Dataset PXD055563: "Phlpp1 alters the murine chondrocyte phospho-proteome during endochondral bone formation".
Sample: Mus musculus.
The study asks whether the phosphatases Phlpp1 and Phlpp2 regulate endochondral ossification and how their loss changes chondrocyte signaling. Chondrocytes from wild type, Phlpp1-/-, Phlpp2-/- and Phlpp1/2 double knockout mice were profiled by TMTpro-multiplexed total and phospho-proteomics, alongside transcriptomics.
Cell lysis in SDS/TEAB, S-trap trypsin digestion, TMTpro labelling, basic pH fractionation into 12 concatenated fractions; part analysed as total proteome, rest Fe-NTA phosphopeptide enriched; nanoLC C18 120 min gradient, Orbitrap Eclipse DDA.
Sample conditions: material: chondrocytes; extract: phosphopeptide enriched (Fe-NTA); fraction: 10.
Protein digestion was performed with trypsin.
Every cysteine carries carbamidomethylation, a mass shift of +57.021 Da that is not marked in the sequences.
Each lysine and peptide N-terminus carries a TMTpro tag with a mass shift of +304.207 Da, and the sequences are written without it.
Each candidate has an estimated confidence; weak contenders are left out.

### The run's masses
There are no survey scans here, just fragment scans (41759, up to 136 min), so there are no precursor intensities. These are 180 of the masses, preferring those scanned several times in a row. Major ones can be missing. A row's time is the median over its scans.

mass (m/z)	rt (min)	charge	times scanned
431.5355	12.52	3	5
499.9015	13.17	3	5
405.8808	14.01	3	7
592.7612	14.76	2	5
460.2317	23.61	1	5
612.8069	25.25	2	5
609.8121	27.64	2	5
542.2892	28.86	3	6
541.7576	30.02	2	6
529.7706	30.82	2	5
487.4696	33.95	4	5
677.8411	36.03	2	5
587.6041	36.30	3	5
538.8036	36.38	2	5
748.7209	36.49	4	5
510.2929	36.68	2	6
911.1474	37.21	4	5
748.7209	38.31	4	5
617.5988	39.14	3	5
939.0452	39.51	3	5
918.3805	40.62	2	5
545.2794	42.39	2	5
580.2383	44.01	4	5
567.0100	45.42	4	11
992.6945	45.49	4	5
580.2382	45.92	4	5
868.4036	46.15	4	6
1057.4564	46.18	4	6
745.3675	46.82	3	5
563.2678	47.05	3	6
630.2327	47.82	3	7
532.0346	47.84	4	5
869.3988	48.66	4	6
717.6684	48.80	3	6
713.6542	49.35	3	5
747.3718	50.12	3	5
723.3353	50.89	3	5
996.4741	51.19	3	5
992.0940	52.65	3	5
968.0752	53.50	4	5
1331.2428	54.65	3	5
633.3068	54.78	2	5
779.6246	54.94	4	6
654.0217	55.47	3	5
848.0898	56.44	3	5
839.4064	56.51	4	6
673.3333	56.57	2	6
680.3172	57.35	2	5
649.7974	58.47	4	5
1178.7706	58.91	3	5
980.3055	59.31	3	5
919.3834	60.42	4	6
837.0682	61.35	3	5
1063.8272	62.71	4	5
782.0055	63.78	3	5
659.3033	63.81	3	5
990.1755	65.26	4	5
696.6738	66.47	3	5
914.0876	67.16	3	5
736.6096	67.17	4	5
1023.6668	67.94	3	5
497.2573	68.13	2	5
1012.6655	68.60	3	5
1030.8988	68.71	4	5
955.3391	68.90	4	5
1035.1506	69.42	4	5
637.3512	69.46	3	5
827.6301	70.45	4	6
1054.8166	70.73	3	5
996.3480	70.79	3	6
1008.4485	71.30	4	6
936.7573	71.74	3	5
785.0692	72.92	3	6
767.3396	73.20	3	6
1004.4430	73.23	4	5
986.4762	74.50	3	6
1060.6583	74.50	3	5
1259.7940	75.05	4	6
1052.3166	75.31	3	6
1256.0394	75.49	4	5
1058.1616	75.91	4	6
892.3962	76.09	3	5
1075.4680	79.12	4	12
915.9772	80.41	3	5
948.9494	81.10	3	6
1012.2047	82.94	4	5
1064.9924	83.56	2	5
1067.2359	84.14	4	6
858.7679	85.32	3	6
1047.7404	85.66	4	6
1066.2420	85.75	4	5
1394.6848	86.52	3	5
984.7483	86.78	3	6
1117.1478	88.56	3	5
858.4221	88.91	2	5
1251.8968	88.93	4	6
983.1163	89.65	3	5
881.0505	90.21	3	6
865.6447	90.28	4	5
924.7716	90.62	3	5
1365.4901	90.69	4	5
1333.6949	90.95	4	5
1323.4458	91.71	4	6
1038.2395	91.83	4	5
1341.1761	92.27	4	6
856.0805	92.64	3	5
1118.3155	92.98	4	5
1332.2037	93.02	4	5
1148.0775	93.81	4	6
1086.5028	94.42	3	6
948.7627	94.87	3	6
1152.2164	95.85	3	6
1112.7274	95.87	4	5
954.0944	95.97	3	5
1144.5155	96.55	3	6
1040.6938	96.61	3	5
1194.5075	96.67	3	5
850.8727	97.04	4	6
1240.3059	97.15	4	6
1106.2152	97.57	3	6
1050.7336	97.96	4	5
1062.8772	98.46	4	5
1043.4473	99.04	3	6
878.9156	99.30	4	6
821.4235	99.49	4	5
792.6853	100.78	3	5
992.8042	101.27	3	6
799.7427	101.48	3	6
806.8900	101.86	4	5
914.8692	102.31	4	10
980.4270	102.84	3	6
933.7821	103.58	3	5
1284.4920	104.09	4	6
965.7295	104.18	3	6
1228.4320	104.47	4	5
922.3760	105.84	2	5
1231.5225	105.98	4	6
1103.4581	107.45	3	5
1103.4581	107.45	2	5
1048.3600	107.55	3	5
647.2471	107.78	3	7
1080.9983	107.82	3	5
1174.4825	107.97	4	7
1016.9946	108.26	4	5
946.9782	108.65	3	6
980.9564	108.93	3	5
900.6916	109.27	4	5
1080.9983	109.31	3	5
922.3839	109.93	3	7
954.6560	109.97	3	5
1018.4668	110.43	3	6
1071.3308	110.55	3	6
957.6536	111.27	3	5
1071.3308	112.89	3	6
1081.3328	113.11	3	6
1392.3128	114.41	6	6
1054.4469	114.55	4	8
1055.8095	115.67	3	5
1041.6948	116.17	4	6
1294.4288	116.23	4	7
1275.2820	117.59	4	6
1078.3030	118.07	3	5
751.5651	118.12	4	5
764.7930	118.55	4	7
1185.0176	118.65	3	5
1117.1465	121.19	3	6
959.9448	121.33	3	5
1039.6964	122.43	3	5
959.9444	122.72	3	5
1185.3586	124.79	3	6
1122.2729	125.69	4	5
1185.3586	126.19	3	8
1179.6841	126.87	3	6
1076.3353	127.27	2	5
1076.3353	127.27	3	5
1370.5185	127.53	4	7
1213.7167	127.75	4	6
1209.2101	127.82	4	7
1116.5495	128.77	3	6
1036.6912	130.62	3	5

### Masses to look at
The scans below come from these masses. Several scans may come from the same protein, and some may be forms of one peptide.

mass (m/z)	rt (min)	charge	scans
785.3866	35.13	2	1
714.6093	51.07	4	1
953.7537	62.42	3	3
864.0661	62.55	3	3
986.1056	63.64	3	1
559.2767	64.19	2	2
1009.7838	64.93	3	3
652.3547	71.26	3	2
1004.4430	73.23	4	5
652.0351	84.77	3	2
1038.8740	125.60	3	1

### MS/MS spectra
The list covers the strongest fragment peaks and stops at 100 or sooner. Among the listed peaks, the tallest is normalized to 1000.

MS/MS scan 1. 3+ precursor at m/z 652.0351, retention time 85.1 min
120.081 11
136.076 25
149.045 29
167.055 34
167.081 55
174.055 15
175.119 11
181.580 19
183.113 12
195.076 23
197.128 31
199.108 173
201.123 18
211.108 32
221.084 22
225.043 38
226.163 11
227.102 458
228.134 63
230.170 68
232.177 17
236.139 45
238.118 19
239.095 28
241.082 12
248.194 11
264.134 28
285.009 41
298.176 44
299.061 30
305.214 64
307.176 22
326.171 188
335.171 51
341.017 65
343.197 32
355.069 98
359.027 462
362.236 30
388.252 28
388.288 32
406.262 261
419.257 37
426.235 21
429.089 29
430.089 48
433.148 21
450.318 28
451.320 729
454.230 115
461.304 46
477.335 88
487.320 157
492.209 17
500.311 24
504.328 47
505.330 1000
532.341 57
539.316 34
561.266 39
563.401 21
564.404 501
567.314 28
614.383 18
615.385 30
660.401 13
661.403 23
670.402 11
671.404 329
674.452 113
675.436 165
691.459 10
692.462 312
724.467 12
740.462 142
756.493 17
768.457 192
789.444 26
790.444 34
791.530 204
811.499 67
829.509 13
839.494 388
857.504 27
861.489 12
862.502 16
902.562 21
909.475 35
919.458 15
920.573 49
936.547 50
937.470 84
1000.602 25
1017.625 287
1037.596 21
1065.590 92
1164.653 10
Proposed sequence: TVPS(ph)PAPEVQLK
P(correct): 99%
Runners-up: n/a
From: Nuclear pore complex protein Nup98-Nup96 (Nup98, Q6PFD9)
Annotated peaks:
197.128: VP internal
199.108: PE-CO internal
226.163: y1^2+
227.102: PE internal
228.134: VQ internal
305.214: whole tag
326.171: PEV internal
406.262: b1
433.148: PS(ph)PA internal
451.320: y1
454.230: PEVQ internal
477.335: a2
487.320: b2-H2O
500.311: y6-H2O^2+
505.330: b2
564.404: y2
567.314: PEVQL internal
671.404: b4-H3PO4
674.452: y3-H2O
675.436: y3-NH3
692.462: y3
768.457: b5-H3PO4
791.530: y4
839.494: b6-H3PO4
902.562: y5-H2O
909.475: a6
919.458: b6-H2O
920.573: y5
936.547: b7-H3PO4
937.470: b6
1000.602: y6-NH3
1017.625: y6
1065.590: b8-H3PO4
1164.653: b9-H3PO4

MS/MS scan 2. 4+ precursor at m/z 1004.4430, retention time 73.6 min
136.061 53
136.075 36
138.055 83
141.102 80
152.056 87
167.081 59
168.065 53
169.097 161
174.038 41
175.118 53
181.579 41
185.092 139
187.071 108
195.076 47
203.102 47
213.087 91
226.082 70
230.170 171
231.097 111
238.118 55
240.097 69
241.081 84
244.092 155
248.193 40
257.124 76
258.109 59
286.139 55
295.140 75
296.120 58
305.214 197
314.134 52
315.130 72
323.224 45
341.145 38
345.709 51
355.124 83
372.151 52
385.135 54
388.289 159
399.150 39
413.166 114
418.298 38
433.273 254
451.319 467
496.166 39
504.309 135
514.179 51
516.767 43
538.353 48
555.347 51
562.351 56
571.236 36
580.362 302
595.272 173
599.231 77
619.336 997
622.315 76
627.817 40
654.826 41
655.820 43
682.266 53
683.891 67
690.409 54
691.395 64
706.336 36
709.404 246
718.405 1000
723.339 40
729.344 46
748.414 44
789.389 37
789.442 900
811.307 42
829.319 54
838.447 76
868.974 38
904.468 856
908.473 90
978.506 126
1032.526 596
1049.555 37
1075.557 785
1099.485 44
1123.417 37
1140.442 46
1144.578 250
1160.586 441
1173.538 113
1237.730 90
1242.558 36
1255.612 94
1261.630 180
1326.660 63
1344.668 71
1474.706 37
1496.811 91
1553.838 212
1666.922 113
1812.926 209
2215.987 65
Proposed sequence: QADVADQQTT(ph)ELPAEN(deam)GETENQSPAS(ph)EEEK
P(correct): 50%
Runners-up: QADVADQQTTELPAENGETENQS(ph)PAS(ph)EEEK selected as M+1, probability 25%; QADVADQQTT(ph)ELPAENGETEN(deam)QSPAS(ph)EEEK, probability 10%
From: Non-histone chromosomal protein HMG-14 (Hmgn1, P18608)
Annotated peaks for the first candidate:
141.102: PA-CO internal
167.081: SP-H2O internal
169.097: PA internal
185.092: SP internal
187.071: AD internal
203.102: ET-CO internal
213.087: ET-H2O internal
231.097: ET internal
244.092: DQ internal
257.124: QQ internal
286.139: ADV internal
305.214: whole tag
315.130: ADQ internal
372.151: DQQ internal
413.166: PAEN(deam) internal
433.273: b1
451.319: y1
504.309: b2
562.351: y2-H2O
580.362: y2
599.231: PAEN(deam)GE internal
619.336: b3
690.409: a4
691.395: y3-H2O
709.404: y3
718.405: b4
789.442: b5
838.447: y4
904.468: b6
978.506: y6-H3PO4
1032.526: b7
1075.557: y7-H3PO4
1160.586: b8
1173.538: y7
1242.558: y8-H2O
1261.630: b9
1344.668: b10-H3PO4

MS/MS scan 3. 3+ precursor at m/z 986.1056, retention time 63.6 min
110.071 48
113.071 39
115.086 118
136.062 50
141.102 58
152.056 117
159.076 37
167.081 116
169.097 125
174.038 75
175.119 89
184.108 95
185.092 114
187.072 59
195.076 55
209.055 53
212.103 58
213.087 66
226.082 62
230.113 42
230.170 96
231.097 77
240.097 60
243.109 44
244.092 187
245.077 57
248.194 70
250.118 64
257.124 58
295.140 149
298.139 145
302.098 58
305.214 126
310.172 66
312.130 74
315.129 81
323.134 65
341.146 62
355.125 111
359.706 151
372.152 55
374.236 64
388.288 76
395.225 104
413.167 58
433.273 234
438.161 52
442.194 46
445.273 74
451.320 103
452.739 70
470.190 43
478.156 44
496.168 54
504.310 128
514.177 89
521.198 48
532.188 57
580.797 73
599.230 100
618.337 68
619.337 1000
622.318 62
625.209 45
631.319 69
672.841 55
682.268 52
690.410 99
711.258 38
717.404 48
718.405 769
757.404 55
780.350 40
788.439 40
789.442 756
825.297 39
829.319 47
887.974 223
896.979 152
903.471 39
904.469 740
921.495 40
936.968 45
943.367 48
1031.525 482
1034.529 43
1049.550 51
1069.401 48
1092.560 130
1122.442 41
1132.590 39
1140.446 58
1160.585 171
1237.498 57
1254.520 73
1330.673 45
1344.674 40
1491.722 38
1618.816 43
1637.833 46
Proposed sequence: QADVADQQTTELPAENGETENQS(ph)P
P(correct): 70%
Runners-up: QADVADQQTT(ph)ELPAENGETENQSP, probability 10%; QADVADQQTTELPAENGET(ph)ENQSP, probability 10%
Localization is not certain.
From: Non-histone chromosomal protein HMG-14 (Hmgn1, P18608)
Annotated peaks for the first candidate:
185.092: y2-H3PO4
298.139: PAE internal
305.214: whole tag
315.129: ADQ internal
372.152: DQQ internal
433.273: b1
504.310: b2
619.337: b3
690.410: a4
718.405: b4
789.442: b5
904.469: b6
1132.590: a8
1160.585: b8
1254.520: y12-H3PO4
1344.674: b10-H2O
1491.722: b11

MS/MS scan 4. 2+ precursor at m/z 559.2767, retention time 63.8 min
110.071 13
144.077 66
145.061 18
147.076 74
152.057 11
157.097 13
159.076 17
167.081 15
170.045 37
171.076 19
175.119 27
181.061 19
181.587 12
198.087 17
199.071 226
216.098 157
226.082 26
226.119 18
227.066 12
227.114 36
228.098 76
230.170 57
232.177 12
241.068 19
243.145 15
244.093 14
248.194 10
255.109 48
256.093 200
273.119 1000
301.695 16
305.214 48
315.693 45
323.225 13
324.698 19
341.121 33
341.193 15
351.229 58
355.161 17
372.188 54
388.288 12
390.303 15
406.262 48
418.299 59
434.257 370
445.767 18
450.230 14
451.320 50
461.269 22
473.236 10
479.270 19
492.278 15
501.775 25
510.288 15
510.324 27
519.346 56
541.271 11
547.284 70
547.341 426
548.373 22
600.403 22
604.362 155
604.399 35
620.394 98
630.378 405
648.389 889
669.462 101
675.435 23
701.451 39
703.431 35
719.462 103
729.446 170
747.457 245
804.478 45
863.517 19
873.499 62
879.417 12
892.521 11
Proposed sequence: ELTVGS(ph)Q
P(correct): 99%
Runners-up: n/a
From: Nuclear pore complex protein Nup98-Nup96 (Nup98, Q6PFD9)
Annotated peaks:
147.076: y1
157.097: VG internal
216.098: y2-H3PO4
273.119: y3-H3PO4
305.214: whole tag
372.188: y4-H3PO4
406.262: a1
434.257: b1
473.236: y5-H3PO4
510.288: p-H3PO4^2+
519.346: a2
547.341: b2
620.394: a3
630.378: b3-H2O
648.389: b3
719.462: a4
729.446: b4-H2O
747.457: b4
804.478: b5
873.499: b6-H3PO4

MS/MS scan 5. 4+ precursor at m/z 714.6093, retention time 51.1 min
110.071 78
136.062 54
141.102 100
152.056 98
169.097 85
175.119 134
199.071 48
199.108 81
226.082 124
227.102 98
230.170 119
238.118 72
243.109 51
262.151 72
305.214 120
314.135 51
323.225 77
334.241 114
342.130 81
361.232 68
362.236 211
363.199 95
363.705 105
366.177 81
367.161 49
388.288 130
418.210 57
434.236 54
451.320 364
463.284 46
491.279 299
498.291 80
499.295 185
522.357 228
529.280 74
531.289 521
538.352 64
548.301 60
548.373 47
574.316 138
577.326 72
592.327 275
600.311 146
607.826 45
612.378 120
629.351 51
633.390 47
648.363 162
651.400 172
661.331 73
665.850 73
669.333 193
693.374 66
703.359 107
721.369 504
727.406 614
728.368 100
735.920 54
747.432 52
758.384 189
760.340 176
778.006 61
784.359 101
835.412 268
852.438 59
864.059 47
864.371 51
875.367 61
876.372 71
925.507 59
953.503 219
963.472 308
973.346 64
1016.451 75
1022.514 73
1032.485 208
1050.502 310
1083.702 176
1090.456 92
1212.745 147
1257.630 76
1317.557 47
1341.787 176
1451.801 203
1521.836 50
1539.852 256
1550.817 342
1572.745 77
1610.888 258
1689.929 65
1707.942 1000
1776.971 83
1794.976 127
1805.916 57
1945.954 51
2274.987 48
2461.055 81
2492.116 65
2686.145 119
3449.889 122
Proposed sequence: GETENQSPAS(ph)EEEKEAK
P(correct): 98%
Runners-up: n/a
From: Non-histone chromosomal protein HMG-14 (Hmgn1, P18608)
Annotated peaks:
141.102: PA-CO internal
169.097: PA internal
243.109: NQ internal
305.214: whole tag
334.241: a1
362.236: b1
451.320: y1
463.284: a2
491.279: b2
522.357: y2
574.316: b3-H2O
592.327: b3
633.390: y3-H2O
651.400: y3
693.374: a4
703.359: b4-H2O
721.369: b4
727.406: y7-NH3^2+
735.920: y7^2+
835.412: b5
963.472: b6
1022.514: a7
1032.485: b7-H2O
1050.502: b7
1083.702: y4
1212.745: y5
1341.787: y6
1539.852: y8-H3PO4
1610.888: y9-H3PO4
1707.942: y10-H3PO4
1794.976: y11-H3PO4
1805.916: y10

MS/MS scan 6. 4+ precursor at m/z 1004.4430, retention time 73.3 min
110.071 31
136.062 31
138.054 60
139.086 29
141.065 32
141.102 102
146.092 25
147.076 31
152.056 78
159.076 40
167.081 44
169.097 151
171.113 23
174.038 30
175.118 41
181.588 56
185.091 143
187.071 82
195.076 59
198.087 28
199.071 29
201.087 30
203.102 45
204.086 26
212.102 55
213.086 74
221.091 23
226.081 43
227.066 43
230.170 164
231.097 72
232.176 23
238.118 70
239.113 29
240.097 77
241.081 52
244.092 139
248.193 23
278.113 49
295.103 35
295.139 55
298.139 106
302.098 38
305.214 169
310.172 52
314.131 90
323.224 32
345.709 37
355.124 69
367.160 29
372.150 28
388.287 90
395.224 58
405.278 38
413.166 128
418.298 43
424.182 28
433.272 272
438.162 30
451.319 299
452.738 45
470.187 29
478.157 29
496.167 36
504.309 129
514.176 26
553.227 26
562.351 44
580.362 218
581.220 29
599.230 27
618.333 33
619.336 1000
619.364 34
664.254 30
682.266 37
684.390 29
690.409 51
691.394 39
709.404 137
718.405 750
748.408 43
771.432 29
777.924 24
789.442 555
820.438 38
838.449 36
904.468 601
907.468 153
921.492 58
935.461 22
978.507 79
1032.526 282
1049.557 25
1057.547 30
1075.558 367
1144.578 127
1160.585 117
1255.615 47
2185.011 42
Proposed sequence: QADVADQQTTELPAENGETENQS(ph)PAS(ph)EEEK selected as M+1
P(correct): 60%
Runners-up: QADVADQQTT(ph)ELPAENGETENQSPAS(ph)EEEK selected as M+1, probability 15%; QADVADQQT(ph)TELPAENGETENQSPAS(ph)EEEK selected as M+1, probability 15%; QADVADQQTTELPAENGET(ph)ENQSPAS(ph)EEEK selected as M+1, probability 5%
Localization is not certain.
From: Non-histone chromosomal protein HMG-14 (Hmgn1, P18608)
Annotated peaks for the first candidate:
141.102: PA-CO internal
159.076: AD-CO internal
169.097: PA internal
171.113: VA internal
185.091: TT-H2O internal
187.071: AD internal
201.087: AE internal
203.102: TT internal
213.086: TE-H2O internal
231.097: TE internal
244.092: DQ internal
298.139: PAE internal
305.214: whole tag
372.150: DQQ internal
405.278: a1
433.272: b1
451.319: y1
504.309: b2
562.351: y2-H2O
580.362: y2
619.336: b3
690.409: a4
691.394: y3-H2O
709.404: y3
718.405: b4
771.432: b5-H2O
789.442: b5
820.438: y4-H2O
838.449: y4
904.468: b6
907.468: y5-H3PO4
978.507: y6-H3PO4
1032.526: b7
1075.558: y7-H3PO4
1160.585: b8
2185.011: b18-NH3

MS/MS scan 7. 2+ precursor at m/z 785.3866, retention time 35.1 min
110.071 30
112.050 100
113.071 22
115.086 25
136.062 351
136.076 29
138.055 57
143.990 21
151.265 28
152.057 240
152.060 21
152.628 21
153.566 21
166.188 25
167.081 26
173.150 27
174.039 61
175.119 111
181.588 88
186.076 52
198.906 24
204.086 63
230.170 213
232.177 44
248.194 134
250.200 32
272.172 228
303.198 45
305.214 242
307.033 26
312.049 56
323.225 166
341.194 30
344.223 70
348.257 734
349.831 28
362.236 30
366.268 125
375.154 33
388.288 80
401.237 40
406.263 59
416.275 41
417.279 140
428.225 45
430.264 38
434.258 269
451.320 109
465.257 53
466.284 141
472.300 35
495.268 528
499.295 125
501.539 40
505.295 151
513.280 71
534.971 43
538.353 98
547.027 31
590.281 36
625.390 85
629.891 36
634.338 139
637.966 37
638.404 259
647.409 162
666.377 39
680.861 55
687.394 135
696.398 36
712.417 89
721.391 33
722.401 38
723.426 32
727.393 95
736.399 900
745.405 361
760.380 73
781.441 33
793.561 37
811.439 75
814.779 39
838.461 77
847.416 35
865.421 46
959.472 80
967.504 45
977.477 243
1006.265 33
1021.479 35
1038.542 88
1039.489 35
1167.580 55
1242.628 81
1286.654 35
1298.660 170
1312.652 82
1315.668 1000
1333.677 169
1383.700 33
Proposed sequence: EAEGS(ph)SSSK
P(correct): 98%
Runners-up: n/a
From: Mediator of RNA polymerase II transcription subunit 12 (Med12, A2AGH6)
Annotated peaks:
305.214: whole tag
406.263: a1
434.258: b1
451.320: y1
505.295: b2
538.353: y2
625.390: y3
634.338: b3
712.417: y4
736.399: p-H3PO4^2+
760.380: b5-H3PO4
781.441: y5-H3PO4
838.461: y6-H3PO4
847.416: b6-H3PO4
967.504: y7-H3PO4
1021.479: b8-H3PO4
1038.542: y8-H3PO4

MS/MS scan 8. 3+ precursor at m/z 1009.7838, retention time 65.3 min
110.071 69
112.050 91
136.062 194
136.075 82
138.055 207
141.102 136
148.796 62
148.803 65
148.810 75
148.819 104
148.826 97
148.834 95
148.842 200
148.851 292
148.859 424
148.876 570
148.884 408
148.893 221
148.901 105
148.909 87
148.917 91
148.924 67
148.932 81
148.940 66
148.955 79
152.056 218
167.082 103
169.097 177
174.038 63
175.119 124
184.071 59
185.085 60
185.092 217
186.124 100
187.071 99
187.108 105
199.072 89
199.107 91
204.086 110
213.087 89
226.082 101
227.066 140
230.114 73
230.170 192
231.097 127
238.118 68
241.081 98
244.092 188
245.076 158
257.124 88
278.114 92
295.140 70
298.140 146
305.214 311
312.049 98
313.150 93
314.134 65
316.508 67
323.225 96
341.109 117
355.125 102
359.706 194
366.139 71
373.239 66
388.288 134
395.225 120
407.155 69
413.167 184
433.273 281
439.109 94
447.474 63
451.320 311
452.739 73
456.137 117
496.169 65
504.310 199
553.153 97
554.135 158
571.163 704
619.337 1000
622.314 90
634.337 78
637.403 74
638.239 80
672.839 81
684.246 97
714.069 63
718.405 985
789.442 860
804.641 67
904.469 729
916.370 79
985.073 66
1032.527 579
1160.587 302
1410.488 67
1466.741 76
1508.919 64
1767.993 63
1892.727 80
Proposed sequence: QADVADQQT(ph)TELPAENGETENQSPA
P(correct): 75%
Runners-up: QADVADQQTT(ph)ELPAENGETENQSPA, probability 10%
Localization is not certain.
From: Non-histone chromosomal protein HMG-14 (Hmgn1, P18608)
Annotated peaks for the first candidate:
169.097: y2-H2O
187.108: y2
295.140: QSP-H2O internal
298.140: PAE internal
305.214: whole tag
313.150: QSP internal
433.273: b1
504.310: b2
619.337: b3
718.405: b4
789.442: b5
904.469: b6
1032.527: b7
1160.587: b8

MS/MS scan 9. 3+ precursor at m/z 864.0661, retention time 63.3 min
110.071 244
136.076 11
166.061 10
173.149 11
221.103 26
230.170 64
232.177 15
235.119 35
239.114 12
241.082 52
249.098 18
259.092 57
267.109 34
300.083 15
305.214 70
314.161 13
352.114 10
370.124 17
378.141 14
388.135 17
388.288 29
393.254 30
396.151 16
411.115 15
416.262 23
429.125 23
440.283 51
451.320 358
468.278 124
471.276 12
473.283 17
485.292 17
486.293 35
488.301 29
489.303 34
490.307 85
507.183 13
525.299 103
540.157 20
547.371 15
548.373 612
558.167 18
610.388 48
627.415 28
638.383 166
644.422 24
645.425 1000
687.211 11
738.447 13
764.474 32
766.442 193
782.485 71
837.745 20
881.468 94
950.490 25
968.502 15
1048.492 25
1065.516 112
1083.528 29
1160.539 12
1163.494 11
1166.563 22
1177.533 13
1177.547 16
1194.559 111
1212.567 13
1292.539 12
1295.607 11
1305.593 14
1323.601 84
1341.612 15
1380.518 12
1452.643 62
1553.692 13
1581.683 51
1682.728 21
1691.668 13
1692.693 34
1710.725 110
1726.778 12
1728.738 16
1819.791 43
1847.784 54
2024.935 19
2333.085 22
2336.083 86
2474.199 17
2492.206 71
Proposed sequence: YGLQDS(ph)DEEEEEHPPK
P(correct): 99%
Runners-up: n/a
From: Nuclear pore complex protein Nup98-Nup96 (Nup98, Q6PFD9)
Annotated peaks:
110.071: Imm-H
136.076: Imm-Y
235.119: HP internal
239.114: EH-CO internal
241.082: EE-H2O internal
249.098: EH-H2O internal
259.092: EE internal
267.109: EH internal
305.214: whole tag
370.124: EEE-H2O internal
378.141: EEH-H2O internal
388.135: EEE internal
396.151: EEH internal
440.283: a1
451.320: y1
468.278: b1
525.299: b2
548.373: y2
610.388: a3
627.415: y3-H2O
638.383: b3
645.425: y3
738.447: a4
764.474: y4-H2O
766.442: b4
782.485: y4
881.468: b5
950.490: b6-H3PO4
1065.516: b7-H3PO4
1163.494: b7
1194.559: b8-H3PO4
1292.539: b8
1323.601: b9-H3PO4
1452.643: b10-H3PO4
1581.683: b11-H3PO4
1692.693: y11-NH3
1710.725: b12-H3PO4
1726.778: y12-H3PO4
1847.784: b13-H3PO4
2024.935: y15-H3PO4

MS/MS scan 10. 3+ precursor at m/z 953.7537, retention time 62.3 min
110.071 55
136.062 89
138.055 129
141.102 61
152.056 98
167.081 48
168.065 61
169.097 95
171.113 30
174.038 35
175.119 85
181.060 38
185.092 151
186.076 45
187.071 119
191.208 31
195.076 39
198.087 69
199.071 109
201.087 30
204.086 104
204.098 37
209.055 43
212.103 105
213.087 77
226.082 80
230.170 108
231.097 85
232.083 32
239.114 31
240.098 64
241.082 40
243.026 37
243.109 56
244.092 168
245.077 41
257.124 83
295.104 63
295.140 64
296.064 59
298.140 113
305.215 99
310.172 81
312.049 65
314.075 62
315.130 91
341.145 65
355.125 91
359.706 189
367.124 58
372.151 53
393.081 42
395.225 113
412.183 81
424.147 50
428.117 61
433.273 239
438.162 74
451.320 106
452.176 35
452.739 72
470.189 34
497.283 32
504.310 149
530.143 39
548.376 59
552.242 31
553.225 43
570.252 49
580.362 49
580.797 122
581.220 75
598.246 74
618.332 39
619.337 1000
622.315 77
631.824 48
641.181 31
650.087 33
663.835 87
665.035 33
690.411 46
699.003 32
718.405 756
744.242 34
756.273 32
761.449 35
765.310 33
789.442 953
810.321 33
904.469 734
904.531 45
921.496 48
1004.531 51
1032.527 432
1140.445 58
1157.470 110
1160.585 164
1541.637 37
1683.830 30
Proposed sequence: QADVADQQTTELPAENGETENQS(ph)
P(correct): 99%
Runners-up: n/a
From: Non-histone chromosomal protein HMG-14 (Hmgn1, P18608)
Annotated peaks:
141.102: PA-CO internal
169.097: PA internal
171.113: VA internal
187.071: AD internal
201.087: AE internal
213.087: TE-H2O internal
231.097: TE internal
243.109: NQ internal
244.092: DQ internal
257.124: QQ internal
296.064: y2-H2O
298.140: PAE internal
305.215: whole tag
314.075: y2
315.130: ADQ internal
372.151: DQQ internal
412.183: PAEN internal
428.117: y3
433.273: b1
504.310: b2
598.246: PAENGE internal
619.337: b3
641.181: y5-NH3
690.411: a4
718.405: b4
761.449: a5
789.442: b5
904.469: b6
1004.531: a7
1032.527: b7
1157.470: y11-H3PO4
1160.585: b8

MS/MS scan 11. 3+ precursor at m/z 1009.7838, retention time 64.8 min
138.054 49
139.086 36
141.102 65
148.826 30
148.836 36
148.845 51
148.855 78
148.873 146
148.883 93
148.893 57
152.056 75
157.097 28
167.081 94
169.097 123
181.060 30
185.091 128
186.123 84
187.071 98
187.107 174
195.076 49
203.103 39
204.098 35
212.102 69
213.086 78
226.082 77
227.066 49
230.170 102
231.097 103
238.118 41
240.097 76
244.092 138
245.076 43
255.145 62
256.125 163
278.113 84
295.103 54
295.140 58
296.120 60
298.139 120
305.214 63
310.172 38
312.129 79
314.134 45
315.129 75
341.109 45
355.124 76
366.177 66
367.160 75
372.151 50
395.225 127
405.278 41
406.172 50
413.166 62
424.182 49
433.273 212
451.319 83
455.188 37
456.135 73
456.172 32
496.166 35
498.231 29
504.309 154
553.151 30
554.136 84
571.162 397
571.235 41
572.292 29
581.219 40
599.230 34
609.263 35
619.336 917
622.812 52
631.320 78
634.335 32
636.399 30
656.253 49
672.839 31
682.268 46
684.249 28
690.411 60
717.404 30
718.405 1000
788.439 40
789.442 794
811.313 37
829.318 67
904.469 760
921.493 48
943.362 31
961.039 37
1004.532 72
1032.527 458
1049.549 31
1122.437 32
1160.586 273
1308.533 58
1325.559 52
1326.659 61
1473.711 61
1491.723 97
Relative to scan 10, the neutral mass is about 168.09 Da heavier. The peaks in common include scan 10's b1, b2, b3, b4, b5, b6, b7 and b8.
Proposed sequence: QADVADQQTTELPAENGETENQS(ph)PA
P(correct): 98%
Runners-up: n/a
From: Non-histone chromosomal protein HMG-14 (Hmgn1, P18608)
Annotated peaks:
169.097: y2-H2O
185.091: TT-H2O internal
187.071: AD internal
187.107: y2
203.103: TT internal
213.086: TE-H2O internal
231.097: TE internal
244.092: DQ internal
256.125: y3-H3PO4
298.139: PAE internal
305.214: whole tag
315.129: ADQ internal
372.151: DQQ internal
405.278: a1
433.273: b1
498.231: y5-H3PO4
504.309: b2
619.336: b3
690.411: a4
718.405: b4
789.442: b5
904.469: b6
1004.532: a7
1032.527: b7
1160.586: b8
1325.559: y13-H3PO4
1473.711: b11-H2O
1491.723: b11

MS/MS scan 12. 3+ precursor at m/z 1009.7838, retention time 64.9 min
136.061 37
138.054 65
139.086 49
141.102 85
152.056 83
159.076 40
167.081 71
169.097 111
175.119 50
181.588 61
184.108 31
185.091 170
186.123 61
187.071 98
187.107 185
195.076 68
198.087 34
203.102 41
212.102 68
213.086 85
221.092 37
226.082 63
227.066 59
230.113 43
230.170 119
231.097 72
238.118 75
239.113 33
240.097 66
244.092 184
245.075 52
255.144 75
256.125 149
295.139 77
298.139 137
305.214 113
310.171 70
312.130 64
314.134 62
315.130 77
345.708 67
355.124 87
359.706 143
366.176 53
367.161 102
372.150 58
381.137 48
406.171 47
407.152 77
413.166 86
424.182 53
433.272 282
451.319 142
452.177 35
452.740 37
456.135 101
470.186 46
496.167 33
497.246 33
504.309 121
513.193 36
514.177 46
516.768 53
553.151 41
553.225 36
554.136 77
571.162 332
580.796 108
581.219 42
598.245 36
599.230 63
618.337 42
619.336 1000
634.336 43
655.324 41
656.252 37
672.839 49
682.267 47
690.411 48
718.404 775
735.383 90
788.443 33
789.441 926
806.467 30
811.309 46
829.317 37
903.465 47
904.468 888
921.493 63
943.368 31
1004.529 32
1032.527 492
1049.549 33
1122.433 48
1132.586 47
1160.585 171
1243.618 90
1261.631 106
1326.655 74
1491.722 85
Same precursor as scan 11 and at about the same time. Shared peaks include that scan's b3, b4, b5, b6, b7, b8, b11 and y2.
Proposed sequence: QADVADQQTTELPAENGETENQS(ph)PA
P(correct): 98%
Runners-up: n/a
From: Non-histone chromosomal protein HMG-14 (Hmgn1, P18608)
Annotated peaks:
159.076: AD-CO internal
169.097: y2-H2O
185.091: TT-H2O internal
187.071: AD internal
187.107: y2
203.102: TT internal
212.102: QT-H2O internal
213.086: TE-H2O internal
230.113: QT internal
231.097: TE internal
244.092: DQ internal
298.139: PAE internal
305.214: whole tag
315.130: ADQ internal
372.150: DQQ internal
433.272: b1
504.309: b2
598.245: PAENGE internal
619.336: b3
690.411: a4
718.404: b4
789.441: b5
904.468: b6
1004.529: a7
1032.527: b7
1132.586: a8
1160.585: b8
1243.618: b9-H2O
1261.631: b9
1491.722: b11

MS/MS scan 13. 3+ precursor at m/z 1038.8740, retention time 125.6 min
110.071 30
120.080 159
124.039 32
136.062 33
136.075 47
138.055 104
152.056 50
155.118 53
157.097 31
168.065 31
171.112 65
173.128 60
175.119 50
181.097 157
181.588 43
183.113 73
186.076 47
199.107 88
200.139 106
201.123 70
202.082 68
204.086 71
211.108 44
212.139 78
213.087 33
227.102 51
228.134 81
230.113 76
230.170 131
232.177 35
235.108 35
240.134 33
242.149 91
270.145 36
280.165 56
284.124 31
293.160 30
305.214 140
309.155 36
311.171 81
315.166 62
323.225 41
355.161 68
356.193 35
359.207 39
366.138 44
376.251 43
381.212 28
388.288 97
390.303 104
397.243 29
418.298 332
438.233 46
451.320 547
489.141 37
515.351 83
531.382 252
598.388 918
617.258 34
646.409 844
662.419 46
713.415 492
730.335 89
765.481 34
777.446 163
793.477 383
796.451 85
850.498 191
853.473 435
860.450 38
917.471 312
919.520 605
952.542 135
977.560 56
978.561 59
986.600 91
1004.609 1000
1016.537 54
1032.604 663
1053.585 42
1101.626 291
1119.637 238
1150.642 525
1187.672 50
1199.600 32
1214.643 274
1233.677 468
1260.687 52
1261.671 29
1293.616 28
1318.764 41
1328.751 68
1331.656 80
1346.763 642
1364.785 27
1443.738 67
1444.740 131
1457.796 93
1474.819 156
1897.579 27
Proposed sequence: LLDFGSLSNLQVTQPT(ph)VGM(ox)N(deam)FK
P(correct): 70%
Runners-up: n/a
From: Small ribosomal subunit protein eS17 (Rps17, P63276), if the peptide is right
Annotated peaks:
120.080: Imm-F
157.097: VG internal
173.128: SL-CO internal
183.113: SL-H2O internal
200.139: NL-CO internal
201.123: SL internal
202.082: SN internal
228.134: NL internal
230.113: TQ internal
242.149: LQ internal
305.214: whole tag
315.166: LSN internal
356.193: NLQ internal
390.303: a1
418.298: b1
451.320: y1
531.382: b2
598.388: y2
646.409: b3
713.415: y3
765.481: a4
793.477: b4
796.451: y4-CH4SO
850.498: b5
853.473: y5-CH4SO
860.450: y4
917.471: y5
919.520: b6-H2O
952.542: y6-CH4SO
1016.537: y6
1032.604: b7-H2O
1119.637: b8-H2O
1233.677: b9-H2O
1346.763: b10-H2O
1364.785: b10
1474.819: b11-H2O

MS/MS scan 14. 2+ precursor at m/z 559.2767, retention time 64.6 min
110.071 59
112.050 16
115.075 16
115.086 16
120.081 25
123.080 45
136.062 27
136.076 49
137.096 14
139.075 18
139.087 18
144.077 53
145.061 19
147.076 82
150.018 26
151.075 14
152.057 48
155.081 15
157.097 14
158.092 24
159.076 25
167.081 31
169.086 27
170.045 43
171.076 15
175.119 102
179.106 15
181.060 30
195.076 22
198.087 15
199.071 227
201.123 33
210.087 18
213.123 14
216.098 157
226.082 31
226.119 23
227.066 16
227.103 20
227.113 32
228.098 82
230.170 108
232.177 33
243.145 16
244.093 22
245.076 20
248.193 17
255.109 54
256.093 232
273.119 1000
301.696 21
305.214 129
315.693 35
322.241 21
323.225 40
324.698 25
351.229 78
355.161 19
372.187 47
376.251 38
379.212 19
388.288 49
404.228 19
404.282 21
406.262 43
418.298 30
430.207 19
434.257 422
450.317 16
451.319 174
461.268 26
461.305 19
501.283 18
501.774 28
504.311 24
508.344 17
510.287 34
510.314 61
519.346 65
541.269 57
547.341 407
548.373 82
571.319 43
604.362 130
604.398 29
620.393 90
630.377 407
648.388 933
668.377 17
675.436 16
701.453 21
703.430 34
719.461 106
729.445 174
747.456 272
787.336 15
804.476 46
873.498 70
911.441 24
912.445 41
The same precursor as scan 4. Recurring here: scan 4's b1, b2, b3, b4, b5 and y1.
Proposed sequence: ELTVGS(ph)Q
P(correct): 99%
Runners-up: n/a
From: Nuclear pore complex protein Nup98-Nup96 (Nup98, Q6PFD9)
Annotated peaks:
147.076: y1
157.097: VG internal
201.123: TV internal
216.098: y2-H3PO4
273.119: y3-H3PO4
305.214: whole tag
372.187: y4-H3PO4
406.262: a1
434.257: b1
510.287: p-H3PO4^2+
519.346: a2
547.341: b2
620.393: a3
630.377: b3-H2O
648.388: b3
719.461: a4
729.445: b4-H2O
747.456: b4
804.476: b5
873.498: b6-H3PO4

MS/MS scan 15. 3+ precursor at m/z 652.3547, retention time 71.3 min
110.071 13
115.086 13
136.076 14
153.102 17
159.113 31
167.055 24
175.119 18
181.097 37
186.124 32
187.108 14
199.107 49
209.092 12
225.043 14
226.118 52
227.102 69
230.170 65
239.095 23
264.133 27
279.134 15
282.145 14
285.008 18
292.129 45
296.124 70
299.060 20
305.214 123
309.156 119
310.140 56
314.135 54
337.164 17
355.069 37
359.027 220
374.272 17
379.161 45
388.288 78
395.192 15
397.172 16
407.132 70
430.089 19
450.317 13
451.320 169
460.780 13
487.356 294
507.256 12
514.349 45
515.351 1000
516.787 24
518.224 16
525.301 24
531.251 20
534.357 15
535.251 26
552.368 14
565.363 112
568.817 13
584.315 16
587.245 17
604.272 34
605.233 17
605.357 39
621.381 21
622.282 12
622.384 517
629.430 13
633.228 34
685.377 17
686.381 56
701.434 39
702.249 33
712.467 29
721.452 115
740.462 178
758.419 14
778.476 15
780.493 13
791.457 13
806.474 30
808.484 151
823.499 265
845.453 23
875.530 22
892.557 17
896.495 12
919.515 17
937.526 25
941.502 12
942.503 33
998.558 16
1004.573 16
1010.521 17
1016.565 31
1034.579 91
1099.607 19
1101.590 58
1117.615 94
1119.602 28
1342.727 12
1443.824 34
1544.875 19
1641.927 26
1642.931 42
Proposed sequence: PIPQT(ph)PESVGNK
P(correct): 99%
Runners-up: n/a
From: Nuclear pore complex protein Nup98-Nup96 (Nup98, Q6PFD9)
Annotated peaks:
159.113: SV-CO internal
187.108: SV internal
199.107: PE-CO internal
209.092: PE-H2O internal
226.118: PQ internal
227.102: PE internal
296.124: PES-H2O internal
305.214: whole tag
314.135: PES internal
374.272: a1
407.132: PQT(ph) internal
451.320: y1
487.356: a2
515.351: b2
565.363: y2
605.357: y3-NH3
622.384: y3
633.228: PQT(ph)PE internal
712.467: a4
721.452: y4
740.462: b4
791.457: y5-NH3
808.484: y5
823.499: b5-H3PO4
919.515: y6-H2O
937.526: y6
1016.565: y7-H2O
1034.579: y7
1117.615: y8-H3PO4
1342.727: y10-H3PO4

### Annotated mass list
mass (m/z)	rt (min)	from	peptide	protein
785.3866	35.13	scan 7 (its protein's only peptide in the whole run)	EAEGS(ph)SSSK	Med12 (rests on one peptide)
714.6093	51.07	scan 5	GETENQSPAS(ph)EEEKEAK	Hmgn1
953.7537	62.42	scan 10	QADVADQQTTELPAENGETENQS(ph)	Hmgn1
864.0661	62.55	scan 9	YGLQDS(ph)DEEEEEHPPK	Nup98
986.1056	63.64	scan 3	QADVADQQTTELPAENGETENQS(ph)P (site uncertain)	Hmgn1
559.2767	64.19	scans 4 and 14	ELTVGS(ph)Q	Nup98
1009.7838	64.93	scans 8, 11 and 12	QADVADQQTTELPAENGETENQS(ph)PA	Hmgn1
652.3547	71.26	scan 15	PIPQT(ph)PESVGNK	Nup98
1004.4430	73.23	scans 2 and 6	QADVADQQTTELPAENGETENQS(ph)PAS(ph)EEEK selected as M+1 (site uncertain)	Hmgn1
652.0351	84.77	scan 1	TVPS(ph)PAPEVQLK	Nup98
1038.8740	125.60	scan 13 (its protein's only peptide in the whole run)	LLDFGSLSNLQVTQPT(ph)VGM(ox)N(deam)FK (uncertain)	Rps17, if the peptide is right (rests on one peptide)

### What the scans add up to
- Scans 1, 4, 9, 14 and 15: 4 peptides of Nuclear pore complex protein Nup98-Nup96 (Nup98, Q6PFD9). These scans cover residues 666-677, 883-898, 1095-1106 and 1810-1816 of its 1816 residues.
- Scans 2, 3, 5, 6, 8, 10, 11 and 12: 5 peptides of Non-histone chromosomal protein HMG-14 (Hmgn1, P18608). These scans cover residues 62-94 of its 96 residues.